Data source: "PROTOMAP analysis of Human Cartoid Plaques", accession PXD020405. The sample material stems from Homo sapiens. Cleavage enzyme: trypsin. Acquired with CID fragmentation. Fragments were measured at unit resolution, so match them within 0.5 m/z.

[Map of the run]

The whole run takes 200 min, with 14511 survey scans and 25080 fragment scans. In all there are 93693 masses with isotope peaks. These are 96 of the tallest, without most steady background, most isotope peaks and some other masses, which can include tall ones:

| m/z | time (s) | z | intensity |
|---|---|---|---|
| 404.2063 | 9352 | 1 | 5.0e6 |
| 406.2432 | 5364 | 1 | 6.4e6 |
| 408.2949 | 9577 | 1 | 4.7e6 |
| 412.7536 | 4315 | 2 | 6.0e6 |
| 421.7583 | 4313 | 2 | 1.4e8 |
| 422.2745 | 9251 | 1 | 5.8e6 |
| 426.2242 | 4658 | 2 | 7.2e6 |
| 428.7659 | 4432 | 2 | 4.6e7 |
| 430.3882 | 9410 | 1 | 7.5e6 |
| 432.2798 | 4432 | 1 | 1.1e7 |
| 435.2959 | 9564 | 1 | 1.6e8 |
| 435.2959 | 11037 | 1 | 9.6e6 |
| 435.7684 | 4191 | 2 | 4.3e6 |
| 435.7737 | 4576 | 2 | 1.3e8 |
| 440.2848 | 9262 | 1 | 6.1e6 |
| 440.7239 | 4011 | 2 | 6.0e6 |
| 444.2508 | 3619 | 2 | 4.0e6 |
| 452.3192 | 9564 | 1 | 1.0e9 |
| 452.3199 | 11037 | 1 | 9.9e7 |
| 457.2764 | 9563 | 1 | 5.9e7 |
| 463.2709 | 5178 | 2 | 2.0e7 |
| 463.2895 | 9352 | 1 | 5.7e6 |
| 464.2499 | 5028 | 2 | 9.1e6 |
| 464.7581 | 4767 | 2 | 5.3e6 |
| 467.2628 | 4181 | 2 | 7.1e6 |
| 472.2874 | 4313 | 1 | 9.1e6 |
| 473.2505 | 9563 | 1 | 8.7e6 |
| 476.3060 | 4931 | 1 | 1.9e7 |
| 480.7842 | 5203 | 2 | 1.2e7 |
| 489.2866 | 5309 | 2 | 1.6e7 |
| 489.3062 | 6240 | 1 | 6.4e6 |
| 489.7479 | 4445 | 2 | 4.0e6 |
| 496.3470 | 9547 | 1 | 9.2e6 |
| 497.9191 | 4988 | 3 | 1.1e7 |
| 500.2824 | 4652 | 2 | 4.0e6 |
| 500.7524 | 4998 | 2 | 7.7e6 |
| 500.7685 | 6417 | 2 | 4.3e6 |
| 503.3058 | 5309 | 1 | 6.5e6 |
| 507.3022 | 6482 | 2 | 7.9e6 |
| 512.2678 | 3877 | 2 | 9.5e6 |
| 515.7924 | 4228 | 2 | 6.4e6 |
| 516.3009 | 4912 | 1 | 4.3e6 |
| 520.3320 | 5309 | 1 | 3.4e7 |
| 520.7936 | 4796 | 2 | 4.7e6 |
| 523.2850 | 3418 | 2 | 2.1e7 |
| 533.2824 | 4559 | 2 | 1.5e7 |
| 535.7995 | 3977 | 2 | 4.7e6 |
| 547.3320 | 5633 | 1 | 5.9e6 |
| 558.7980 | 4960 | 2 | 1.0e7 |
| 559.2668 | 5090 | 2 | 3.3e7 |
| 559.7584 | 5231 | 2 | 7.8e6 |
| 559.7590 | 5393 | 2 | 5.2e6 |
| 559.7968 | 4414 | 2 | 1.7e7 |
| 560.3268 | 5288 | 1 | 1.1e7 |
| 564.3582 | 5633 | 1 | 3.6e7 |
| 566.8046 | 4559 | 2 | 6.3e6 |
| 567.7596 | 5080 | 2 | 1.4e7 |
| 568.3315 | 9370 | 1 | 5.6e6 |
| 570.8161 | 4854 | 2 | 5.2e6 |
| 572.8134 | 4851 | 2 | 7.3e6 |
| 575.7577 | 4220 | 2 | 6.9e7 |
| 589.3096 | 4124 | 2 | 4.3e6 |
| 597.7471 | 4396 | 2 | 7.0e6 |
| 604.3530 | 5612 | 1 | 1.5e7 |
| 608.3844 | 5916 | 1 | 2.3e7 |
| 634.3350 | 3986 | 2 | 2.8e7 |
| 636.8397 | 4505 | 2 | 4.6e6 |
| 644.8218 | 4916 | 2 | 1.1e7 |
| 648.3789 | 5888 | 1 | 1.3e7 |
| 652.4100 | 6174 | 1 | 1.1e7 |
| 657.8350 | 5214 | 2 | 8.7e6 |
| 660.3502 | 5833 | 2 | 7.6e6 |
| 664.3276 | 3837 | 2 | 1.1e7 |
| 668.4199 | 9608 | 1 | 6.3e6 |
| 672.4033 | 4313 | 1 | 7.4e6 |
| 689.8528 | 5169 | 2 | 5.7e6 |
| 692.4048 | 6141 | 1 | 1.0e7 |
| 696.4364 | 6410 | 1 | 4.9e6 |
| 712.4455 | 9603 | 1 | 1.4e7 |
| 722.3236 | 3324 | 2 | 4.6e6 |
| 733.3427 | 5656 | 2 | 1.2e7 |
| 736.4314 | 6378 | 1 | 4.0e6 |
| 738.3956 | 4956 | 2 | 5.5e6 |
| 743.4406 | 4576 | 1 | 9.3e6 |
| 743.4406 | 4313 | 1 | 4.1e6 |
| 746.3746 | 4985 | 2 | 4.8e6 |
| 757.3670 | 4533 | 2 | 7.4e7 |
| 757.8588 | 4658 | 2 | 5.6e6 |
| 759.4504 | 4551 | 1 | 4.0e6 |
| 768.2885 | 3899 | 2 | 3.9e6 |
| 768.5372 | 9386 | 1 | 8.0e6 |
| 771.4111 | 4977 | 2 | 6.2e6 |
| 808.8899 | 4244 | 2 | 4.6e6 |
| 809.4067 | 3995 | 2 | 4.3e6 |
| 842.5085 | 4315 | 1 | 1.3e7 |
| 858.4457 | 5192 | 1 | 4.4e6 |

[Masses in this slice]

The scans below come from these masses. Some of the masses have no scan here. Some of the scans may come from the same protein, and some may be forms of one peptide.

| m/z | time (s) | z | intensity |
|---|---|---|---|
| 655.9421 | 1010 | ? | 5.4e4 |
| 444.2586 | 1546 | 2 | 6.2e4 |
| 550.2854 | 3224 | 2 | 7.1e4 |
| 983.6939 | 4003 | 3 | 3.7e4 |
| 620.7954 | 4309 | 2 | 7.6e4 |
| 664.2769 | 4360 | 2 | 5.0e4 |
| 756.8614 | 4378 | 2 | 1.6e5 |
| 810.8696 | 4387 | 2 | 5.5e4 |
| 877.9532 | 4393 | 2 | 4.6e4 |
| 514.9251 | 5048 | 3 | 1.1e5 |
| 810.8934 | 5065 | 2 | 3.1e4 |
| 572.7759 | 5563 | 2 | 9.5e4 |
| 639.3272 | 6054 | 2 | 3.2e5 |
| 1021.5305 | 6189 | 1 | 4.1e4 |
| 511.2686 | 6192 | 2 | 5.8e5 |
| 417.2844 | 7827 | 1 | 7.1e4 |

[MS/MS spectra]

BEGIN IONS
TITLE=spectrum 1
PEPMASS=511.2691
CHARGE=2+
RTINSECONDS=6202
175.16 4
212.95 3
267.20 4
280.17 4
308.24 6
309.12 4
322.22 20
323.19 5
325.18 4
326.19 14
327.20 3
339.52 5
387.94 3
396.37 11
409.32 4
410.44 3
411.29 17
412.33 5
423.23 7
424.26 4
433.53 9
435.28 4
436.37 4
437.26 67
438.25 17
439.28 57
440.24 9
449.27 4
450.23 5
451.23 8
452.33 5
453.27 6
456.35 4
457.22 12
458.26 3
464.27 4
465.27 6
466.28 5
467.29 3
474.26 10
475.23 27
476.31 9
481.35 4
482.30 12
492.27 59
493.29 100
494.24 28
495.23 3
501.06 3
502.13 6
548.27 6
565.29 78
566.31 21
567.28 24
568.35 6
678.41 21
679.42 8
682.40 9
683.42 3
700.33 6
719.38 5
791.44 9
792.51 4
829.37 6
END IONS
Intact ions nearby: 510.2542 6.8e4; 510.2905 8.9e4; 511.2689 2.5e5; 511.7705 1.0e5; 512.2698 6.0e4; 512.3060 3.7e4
Peptide candidates:
1. ETLLQDFR (99%)
Ions assigned: 175.16 y1 +R, 322.22 y2 +F, 437.26 y3 +D, 565.29 y4 +Q, 678.41 y5 +L, 791.44 y6 +L, 396.37 y6^2+, 457.22 b4, 700.33 b6 +QD, 548.27 y4-NH3, 326.19 b3-H2O, 439.28 b4-H2O, 567.28 b5-H2O, 682.40 b6-H2O, 829.37 b7-H2O, 438.25 y3 M+1, 440.24 b4-H2O M+1, 458.26 b4 M+1, 566.31 y4 M+1, 679.42 y5 M+1, 792.51 y6 M+1

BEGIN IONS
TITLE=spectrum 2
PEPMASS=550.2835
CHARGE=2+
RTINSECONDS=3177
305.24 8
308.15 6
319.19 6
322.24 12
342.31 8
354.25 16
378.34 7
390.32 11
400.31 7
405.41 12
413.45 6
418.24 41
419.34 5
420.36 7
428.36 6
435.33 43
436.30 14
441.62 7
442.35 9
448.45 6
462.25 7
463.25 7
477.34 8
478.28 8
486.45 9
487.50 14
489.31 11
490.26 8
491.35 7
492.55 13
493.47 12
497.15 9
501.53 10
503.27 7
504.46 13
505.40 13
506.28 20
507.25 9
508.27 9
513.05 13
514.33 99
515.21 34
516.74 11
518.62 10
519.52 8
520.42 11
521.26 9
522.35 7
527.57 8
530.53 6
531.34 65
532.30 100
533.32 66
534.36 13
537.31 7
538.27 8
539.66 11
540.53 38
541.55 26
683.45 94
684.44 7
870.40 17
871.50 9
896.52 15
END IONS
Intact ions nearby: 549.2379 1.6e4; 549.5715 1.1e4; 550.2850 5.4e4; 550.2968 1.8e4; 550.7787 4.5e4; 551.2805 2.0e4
Peptide candidates: no confident match

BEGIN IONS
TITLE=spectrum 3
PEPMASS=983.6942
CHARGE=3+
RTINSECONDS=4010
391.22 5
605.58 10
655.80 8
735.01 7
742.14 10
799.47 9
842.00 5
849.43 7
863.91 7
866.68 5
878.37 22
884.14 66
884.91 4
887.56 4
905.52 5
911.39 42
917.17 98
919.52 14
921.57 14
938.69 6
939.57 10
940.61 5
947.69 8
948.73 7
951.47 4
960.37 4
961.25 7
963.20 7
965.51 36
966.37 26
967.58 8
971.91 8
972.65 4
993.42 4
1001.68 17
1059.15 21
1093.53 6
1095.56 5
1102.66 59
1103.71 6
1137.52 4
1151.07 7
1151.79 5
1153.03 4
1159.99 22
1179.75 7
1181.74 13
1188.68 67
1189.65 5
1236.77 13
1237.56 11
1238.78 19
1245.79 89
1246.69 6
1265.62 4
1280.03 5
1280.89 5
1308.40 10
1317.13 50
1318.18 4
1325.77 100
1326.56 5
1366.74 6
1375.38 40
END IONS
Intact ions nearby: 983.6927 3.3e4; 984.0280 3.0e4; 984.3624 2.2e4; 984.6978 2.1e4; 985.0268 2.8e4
Peptide candidates:
1. SLVC[+57.0215]NGDSDC[+57.0215]DED[+14.0157]SADEDRC[+57.0215]EDSER (30%)
2. SLVC[+57.0215]NGDSDC[+57.0215]DEDSADED[+14.0157]RC[+57.0215]EDSER (10%)
3. SLVC[+57.0215]NGDSDC[+57.0215]DEDSADEDRC[+57.0215]ED[+14.0157]SER (10%)
4. SLVC[+57.0215]NGDSDC[+57.0215]DE[+14.0157]DSADEDRC[+57.0215]EDSER (10%)
5. another sequence or form (40%)
These differ only in where the modification sits.
Ions assigned (top candidate): 391.22 y3 +SER, 951.47 y7, 655.80 y10^2+ +DED, 735.01 y12^2+ +SA, 799.47 y13^2+ +D[+14.0157], 863.91 y14^2+ +E, 921.57 y15^2+ +D, 1001.68 y16^2+ +C[+57.0215], 1059.15 y17^2+ +D, 1102.66 y18^2+ +S, 1159.99 y19^2+ +D, 1188.68 y20^2+ +G, 1245.79 y21^2+ +N, 1325.77 y22^2+ +C[+57.0215], 884.14 y22^3+, 1375.38 y23^2+ +V, 917.17 y23^3+, 1280.03 b22^2+, 1236.77 y21-H2O^2+ or y21-NH3^2+

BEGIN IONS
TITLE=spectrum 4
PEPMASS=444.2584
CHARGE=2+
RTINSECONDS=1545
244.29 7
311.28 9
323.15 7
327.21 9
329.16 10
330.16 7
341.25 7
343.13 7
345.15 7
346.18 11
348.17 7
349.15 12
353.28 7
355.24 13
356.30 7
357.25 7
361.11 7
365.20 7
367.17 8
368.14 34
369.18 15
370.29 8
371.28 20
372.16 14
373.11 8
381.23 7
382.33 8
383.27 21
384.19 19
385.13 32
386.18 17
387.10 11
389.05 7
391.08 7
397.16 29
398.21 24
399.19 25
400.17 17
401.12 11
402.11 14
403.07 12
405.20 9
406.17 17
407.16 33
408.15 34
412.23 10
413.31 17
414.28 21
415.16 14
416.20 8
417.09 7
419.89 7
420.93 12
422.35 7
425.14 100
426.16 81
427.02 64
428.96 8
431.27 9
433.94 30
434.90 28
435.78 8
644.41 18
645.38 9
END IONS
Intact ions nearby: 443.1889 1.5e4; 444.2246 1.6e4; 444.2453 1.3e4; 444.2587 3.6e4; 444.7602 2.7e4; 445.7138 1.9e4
Peptide candidates: none found

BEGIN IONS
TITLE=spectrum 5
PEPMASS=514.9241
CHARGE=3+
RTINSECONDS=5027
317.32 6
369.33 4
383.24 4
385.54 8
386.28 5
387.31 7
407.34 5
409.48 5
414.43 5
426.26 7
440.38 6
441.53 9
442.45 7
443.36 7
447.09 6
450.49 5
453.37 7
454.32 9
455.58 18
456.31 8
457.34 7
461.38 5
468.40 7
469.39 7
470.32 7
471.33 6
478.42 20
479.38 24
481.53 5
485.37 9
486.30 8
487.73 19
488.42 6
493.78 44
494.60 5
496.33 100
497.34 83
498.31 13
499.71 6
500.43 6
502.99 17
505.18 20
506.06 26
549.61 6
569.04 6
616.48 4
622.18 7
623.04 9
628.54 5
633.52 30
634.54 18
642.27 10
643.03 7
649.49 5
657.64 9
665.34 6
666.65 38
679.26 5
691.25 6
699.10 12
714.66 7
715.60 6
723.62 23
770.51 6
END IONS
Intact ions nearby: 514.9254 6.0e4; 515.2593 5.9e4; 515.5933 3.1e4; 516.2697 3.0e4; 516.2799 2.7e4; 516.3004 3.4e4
Peptide candidates:
1. EAPEAQM[+15.9949]QGSLLPR (60%)
2. another sequence or form (40%)
Ions assigned: 642.27 y6, 770.51 y7 +Q

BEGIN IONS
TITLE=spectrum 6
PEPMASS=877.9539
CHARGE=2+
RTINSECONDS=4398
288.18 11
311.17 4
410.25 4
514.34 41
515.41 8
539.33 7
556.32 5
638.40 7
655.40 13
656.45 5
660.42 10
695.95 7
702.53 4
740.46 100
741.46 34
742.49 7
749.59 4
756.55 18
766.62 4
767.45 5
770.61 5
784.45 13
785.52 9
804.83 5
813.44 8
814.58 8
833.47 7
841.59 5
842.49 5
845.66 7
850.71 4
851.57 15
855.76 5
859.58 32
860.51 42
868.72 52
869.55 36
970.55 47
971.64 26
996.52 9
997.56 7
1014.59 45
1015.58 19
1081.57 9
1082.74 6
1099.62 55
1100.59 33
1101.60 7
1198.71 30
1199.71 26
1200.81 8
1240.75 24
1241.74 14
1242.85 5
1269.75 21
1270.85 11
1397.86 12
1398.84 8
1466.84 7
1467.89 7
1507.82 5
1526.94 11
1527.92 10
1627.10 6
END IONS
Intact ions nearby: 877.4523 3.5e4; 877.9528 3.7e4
Peptide candidates:
1. HEASDFPC[+57.0215]RVAKLPK (98%)
Ions assigned: 655.40 y6, 971.64 y8 +C[+57.0215]R, 784.45 b7, 756.55 b13^2+, 1198.71 y10-NH3, 767.45 b7-NH3, 868.72 prec-H2O^2+, 656.45 y6 M+1, 785.52 b7 M+1

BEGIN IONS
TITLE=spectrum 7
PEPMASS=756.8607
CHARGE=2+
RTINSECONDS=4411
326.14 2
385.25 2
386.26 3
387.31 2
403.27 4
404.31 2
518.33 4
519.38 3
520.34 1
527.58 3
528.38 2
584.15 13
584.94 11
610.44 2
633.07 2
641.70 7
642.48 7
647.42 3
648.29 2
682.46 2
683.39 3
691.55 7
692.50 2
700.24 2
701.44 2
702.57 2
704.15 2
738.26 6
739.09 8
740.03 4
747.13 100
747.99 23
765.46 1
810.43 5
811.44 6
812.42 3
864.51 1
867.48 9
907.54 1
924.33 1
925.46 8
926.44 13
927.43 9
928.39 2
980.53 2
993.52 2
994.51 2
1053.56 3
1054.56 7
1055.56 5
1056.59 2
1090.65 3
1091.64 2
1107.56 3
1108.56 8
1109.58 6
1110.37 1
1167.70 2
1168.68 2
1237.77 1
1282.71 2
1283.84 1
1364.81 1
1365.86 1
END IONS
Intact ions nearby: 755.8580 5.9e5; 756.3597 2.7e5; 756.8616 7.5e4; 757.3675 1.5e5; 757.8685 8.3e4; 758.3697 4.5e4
Peptide candidates:
1. QEM[+15.9949]ELAM[+15.9949]KMLEK (90%)
Ions assigned: 1108.56 y9, 647.42 b5, 1090.65 y9-H2O, 701.44 b6-NH3, 1107.56 b9-NH3, 1109.58 y9 M+1

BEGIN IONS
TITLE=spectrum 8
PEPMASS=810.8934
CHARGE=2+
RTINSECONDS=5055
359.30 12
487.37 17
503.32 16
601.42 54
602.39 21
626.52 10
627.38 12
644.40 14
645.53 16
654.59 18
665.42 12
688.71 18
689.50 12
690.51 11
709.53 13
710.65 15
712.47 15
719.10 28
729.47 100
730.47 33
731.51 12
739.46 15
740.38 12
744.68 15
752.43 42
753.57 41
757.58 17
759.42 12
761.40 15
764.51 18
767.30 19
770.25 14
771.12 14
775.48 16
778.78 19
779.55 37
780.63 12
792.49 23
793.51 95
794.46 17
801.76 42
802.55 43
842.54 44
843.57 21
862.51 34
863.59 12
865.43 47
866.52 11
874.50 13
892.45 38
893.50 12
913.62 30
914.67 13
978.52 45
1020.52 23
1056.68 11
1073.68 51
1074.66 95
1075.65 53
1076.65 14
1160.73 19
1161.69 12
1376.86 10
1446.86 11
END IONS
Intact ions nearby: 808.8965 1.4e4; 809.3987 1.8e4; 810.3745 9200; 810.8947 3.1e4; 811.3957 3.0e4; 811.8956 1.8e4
Peptide candidates:
1. ALEM[+15.9949]SC[+57.0215]AIQNQLAR (99%)
Ions assigned: 359.30 y3 +LAR, 487.37 y4 +Q, 601.42 y5 +N, 729.47 y6 +Q, 842.54 y7 +I, 913.62 y8 +A, 1073.68 y9 +C[+57.0215], 1160.73 y10 +S, 654.59 y11^2+ +M[+15.9949], 719.10 y12^2+ +E, 775.48 y13^2+ +L, 892.45 b8, 1020.52 b9 +Q, 1446.86 b13, 712.47 y6-NH3, 761.40 b7-H2O, 874.50 b8-H2O, 801.76 prec-H2O^2+, 602.39 y5 M+1, 730.47 y6 M+1, 843.57 y7 M+1, 893.50 b8 M+1, 914.67 y8 M+1, 1161.69 y10 M+1

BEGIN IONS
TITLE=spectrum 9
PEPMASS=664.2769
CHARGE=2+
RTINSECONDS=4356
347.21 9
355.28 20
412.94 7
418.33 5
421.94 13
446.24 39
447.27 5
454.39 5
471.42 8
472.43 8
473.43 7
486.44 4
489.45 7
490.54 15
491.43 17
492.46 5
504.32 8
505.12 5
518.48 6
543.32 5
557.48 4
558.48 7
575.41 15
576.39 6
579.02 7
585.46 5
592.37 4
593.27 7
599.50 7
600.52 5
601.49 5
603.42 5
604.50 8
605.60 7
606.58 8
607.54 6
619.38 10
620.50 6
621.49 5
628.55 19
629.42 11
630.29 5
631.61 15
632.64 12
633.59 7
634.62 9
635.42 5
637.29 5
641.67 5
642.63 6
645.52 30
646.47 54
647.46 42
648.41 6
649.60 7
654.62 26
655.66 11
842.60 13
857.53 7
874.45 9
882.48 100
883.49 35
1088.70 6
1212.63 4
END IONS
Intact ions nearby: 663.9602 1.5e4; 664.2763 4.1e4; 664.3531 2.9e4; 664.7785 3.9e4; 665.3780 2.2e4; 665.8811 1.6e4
Peptide candidates:
1. GEC[+57.0215]VPGEQEPEP (98%)
Ions assigned: 471.42 y4, 599.50 y5 +Q, 882.48 y8 +PGE, 347.21 b3 +GEC[+57.0215], 446.24 b4 +V, 543.32 b5 +P, 857.53 b8 +GEQ, 1212.63 b11 +EPE, 418.33 a4, 447.27 b4 M+1, 883.49 y8 M+1

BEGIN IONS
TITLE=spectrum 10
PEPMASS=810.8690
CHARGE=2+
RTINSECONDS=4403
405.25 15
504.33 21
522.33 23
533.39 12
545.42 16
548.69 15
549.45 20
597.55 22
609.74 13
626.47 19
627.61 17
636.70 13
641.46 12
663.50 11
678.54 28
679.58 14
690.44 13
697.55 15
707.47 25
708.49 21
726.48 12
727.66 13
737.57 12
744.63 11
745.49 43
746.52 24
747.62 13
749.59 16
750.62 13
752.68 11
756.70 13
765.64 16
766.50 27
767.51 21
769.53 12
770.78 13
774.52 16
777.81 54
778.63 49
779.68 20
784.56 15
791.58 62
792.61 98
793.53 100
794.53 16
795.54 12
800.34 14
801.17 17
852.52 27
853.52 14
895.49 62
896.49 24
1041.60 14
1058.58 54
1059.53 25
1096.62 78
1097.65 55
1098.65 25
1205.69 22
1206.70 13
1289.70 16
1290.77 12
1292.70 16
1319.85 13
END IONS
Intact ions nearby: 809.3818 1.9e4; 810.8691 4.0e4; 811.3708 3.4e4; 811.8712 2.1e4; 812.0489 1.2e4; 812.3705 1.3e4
Peptide candidates:
1. VGATSFYSTC[+71.0371]QSNGK (75%)
2. another sequence or form (25%)
Ions assigned: 405.25 y4, 533.39 y5 +Q, 707.47 y6 +C[+71.0371], 895.49 y8 +ST, 1058.58 y9 +Y, 1205.69 y10 +F, 1292.70 y11 +S, 697.55 y12^2+ +T, 726.48 b7, 690.44 y6-NH3, 545.42 b6-H2O, 1059.53 y9 M+1, 1206.70 y10 M+1

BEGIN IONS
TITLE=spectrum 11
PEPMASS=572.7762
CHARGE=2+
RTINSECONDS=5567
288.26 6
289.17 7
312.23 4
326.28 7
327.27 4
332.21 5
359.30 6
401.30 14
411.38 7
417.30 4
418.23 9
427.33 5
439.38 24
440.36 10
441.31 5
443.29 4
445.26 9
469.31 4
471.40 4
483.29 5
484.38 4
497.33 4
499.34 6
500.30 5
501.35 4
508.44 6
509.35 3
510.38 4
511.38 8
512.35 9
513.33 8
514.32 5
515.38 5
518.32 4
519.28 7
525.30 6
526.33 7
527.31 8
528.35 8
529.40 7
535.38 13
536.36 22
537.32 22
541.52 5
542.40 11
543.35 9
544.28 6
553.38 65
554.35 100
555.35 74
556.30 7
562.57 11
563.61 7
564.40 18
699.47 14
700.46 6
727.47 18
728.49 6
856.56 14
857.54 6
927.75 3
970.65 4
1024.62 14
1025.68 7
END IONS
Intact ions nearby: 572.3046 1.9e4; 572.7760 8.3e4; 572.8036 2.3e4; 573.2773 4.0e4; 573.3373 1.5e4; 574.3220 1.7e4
Peptide candidates:
1. C[+71.0371]NEYYLLR (40%)
2. another sequence or form (60%)
Ions assigned: 288.26 y2 +LR, 401.30 y3 +L, 564.40 y4 +Y, 727.47 y5 +Y, 856.56 y6 +E, 289.17 b2 +C[+71.0371]N, 418.23 b3 +E, 728.49 y5 M+1

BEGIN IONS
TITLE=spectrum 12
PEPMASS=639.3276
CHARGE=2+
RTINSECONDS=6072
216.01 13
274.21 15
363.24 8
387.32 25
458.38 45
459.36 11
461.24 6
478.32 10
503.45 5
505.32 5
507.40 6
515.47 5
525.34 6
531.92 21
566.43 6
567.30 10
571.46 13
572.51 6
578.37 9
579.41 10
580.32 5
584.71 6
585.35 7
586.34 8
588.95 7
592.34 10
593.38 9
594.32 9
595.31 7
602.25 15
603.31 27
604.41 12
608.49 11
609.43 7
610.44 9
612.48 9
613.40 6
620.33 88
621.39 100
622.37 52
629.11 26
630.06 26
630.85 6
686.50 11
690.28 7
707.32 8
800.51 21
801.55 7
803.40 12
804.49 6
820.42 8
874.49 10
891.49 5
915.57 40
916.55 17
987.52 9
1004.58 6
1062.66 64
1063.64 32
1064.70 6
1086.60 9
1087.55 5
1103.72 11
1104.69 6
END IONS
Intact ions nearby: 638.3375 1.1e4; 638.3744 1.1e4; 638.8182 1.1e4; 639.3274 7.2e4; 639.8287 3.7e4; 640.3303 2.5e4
Peptide candidates:
1. TNFDNDIALVR (99%)
Ions assigned: 274.21 y2 +VR, 387.32 y3 +L, 458.38 y4 +A, 571.46 y5 +I, 686.50 y6 +D, 800.51 y7 +N, 915.57 y8 +D, 1062.66 y9 +F, 531.92 y9^2+, 588.95 y10^2+ +N, 363.24 b3 +TNF, 478.32 b4 +D, 592.34 b5 +N, 707.32 b6 +D, 820.42 b7 +I, 891.49 b8 +A, 1004.58 b9 +L, 1103.72 b10 +V, 461.24 b4-NH3, 690.28 b6-NH3, 803.40 b7-NH3, 874.49 b8-NH3, 987.52 b9-NH3, 1086.60 b10-NH3, 459.36 y4 M+1, 572.51 y5 M+1, 801.55 y7 M+1, 804.49 b7-NH3 M+1, 916.55 y8 M+1, 1063.64 y9 M+1, 1087.55 b10-NH3 M+1, 1104.69 b10 M+1

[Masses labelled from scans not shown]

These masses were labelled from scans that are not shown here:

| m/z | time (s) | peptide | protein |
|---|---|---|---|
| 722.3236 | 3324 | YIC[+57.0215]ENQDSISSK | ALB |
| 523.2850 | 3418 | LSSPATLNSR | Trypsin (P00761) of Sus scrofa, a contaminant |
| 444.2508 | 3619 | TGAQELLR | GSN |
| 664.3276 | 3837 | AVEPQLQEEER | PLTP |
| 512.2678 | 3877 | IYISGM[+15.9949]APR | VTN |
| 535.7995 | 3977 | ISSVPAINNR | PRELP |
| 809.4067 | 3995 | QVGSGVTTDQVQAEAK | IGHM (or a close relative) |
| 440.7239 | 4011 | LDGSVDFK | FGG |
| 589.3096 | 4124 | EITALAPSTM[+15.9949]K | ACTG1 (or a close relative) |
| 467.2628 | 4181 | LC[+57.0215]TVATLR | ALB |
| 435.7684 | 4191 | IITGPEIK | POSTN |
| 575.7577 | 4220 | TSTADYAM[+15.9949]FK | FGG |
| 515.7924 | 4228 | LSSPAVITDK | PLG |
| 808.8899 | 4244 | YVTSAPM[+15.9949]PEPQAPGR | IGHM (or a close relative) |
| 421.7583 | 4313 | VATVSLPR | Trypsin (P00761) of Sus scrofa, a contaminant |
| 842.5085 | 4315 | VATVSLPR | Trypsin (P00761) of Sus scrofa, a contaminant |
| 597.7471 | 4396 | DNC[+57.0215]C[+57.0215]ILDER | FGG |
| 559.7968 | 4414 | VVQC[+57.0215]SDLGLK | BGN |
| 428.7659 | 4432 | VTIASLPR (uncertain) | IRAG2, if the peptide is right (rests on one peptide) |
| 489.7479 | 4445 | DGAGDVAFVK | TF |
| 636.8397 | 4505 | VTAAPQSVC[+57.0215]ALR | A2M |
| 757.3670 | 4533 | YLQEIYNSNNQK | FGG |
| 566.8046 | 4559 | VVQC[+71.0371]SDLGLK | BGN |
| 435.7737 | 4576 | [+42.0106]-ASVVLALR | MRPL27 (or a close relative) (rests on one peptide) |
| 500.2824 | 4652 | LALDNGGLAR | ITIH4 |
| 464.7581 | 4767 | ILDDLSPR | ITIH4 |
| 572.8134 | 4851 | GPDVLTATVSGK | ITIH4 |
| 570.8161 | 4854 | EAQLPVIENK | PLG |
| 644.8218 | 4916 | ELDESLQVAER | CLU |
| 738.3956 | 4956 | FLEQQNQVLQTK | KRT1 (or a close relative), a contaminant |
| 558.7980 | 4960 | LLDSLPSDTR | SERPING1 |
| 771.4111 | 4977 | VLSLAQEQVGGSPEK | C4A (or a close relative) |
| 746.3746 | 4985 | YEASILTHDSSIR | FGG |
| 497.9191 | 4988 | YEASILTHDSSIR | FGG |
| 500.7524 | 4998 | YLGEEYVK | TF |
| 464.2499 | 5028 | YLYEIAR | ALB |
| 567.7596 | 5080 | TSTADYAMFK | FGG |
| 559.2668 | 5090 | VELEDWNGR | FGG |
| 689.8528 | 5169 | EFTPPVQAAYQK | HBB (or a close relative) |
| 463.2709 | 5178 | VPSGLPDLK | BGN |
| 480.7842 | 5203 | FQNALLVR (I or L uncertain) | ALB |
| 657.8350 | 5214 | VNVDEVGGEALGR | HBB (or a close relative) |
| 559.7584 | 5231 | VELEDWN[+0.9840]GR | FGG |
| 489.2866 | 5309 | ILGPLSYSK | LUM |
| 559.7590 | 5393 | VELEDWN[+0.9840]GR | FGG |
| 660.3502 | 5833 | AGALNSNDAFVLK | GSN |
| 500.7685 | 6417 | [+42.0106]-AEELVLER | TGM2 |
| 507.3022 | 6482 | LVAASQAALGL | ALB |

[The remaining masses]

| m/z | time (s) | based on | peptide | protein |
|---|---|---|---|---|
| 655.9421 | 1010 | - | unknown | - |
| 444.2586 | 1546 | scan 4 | unknown | - |
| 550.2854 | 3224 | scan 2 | unknown | - |
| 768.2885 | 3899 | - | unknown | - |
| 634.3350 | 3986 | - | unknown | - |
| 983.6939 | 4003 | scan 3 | SLVC[+57.0215]NGDSDC[+57.0215]DED[+14.0157]SADEDRC[+57.0215]EDSER (only a guess) | C7, if the peptide is right |
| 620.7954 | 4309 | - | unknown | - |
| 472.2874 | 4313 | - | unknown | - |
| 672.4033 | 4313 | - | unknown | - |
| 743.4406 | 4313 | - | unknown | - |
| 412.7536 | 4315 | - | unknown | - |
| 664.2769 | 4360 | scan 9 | GEC[+57.0215]VPGEQEPEP | AMBP |
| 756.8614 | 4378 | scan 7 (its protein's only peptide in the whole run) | QEM[+15.9949]ELAM[+15.9949]KMLEK | RUFY3 (rests on one peptide) |
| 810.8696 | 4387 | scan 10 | VGATSFYSTC[+71.0371]QSNGK (uncertain) | C1S, if the peptide is right |
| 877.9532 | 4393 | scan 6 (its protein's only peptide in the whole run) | HEASDFPC[+57.0215]RVAKLPK | PTPN1 (rests on one peptide) |
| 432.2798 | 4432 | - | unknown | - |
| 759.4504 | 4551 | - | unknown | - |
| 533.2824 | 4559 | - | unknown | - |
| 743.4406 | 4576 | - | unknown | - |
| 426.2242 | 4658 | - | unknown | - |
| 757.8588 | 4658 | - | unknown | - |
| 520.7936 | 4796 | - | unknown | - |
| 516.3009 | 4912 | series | probably a PEG-type polymer or detergent, one of a series 44.026 Da apart in neutral mass | - |
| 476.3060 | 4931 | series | probably a PEG-type polymer or detergent, one of a series 44.026 Da apart in neutral mass | - |
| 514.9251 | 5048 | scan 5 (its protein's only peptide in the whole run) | EAPEAQM[+15.9949]QGSLLPR (uncertain) | RNF135, if the peptide is right (rests on one peptide) |
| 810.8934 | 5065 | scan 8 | ALEM[+15.9949]SC[+57.0215]AIQNQLAR | BARGIN (or a close relative) |
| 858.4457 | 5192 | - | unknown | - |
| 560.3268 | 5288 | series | probably a PEG-type polymer or detergent, one of a series 44.026 Da apart in neutral mass | - |
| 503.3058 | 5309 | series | probably a PEG-type polymer or detergent, one of a series 44.026 Da apart in neutral mass | - |
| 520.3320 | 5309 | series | probably a PEG-type polymer or detergent, one of a series 44.026 Da apart in neutral mass | - |
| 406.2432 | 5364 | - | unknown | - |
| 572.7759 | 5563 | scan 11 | C[+71.0371]NEYYLLR (only a guess) | F13B, if the peptide is right |
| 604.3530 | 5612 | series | probably a PEG-type polymer or detergent, one of a series 44.026 Da apart in neutral mass | - |
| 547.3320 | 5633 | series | probably a PEG-type polymer or detergent, one of a series 44.026 Da apart in neutral mass | - |
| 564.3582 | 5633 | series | probably a PEG-type polymer or detergent, one of a series 44.026 Da apart in neutral mass | - |
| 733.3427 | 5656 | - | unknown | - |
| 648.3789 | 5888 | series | probably a PEG-type polymer or detergent, one of a series 44.026 Da apart in neutral mass | - |
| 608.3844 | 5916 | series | probably a PEG-type polymer or detergent, one of a series 44.026 Da apart in neutral mass | - |
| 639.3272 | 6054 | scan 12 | TNFDNDIALVR | C1S |
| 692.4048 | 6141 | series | probably a PEG-type polymer or detergent, one of a series 44.026 Da apart in neutral mass | - |
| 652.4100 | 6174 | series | probably a PEG-type polymer or detergent, one of a series 44.026 Da apart in neutral mass | - |
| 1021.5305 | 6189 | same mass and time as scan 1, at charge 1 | ETLLQDFR | AMBP |
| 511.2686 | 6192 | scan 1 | ETLLQDFR | AMBP |
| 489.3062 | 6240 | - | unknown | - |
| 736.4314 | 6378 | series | probably a PEG-type polymer or detergent, one of a series 44.026 Da apart in neutral mass | - |
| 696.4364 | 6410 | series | probably a PEG-type polymer or detergent, one of a series 44.026 Da apart in neutral mass | - |
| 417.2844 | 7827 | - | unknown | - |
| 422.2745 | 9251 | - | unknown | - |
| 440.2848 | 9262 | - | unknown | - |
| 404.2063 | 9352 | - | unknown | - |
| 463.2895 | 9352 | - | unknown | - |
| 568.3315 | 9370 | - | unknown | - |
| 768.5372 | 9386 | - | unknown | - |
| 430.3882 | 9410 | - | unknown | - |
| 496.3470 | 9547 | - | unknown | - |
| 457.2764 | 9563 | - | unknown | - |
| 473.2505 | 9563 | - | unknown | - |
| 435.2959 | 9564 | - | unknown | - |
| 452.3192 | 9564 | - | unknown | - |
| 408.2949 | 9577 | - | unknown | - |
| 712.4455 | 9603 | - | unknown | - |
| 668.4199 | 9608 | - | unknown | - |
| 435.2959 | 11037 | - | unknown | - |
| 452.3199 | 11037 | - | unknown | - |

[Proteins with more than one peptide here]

- Scans 1 and 9: 2 peptides of Protein AMBP (AMBP, P02760). These scans cover residues 159-166 and 186-197 of its 352 residues.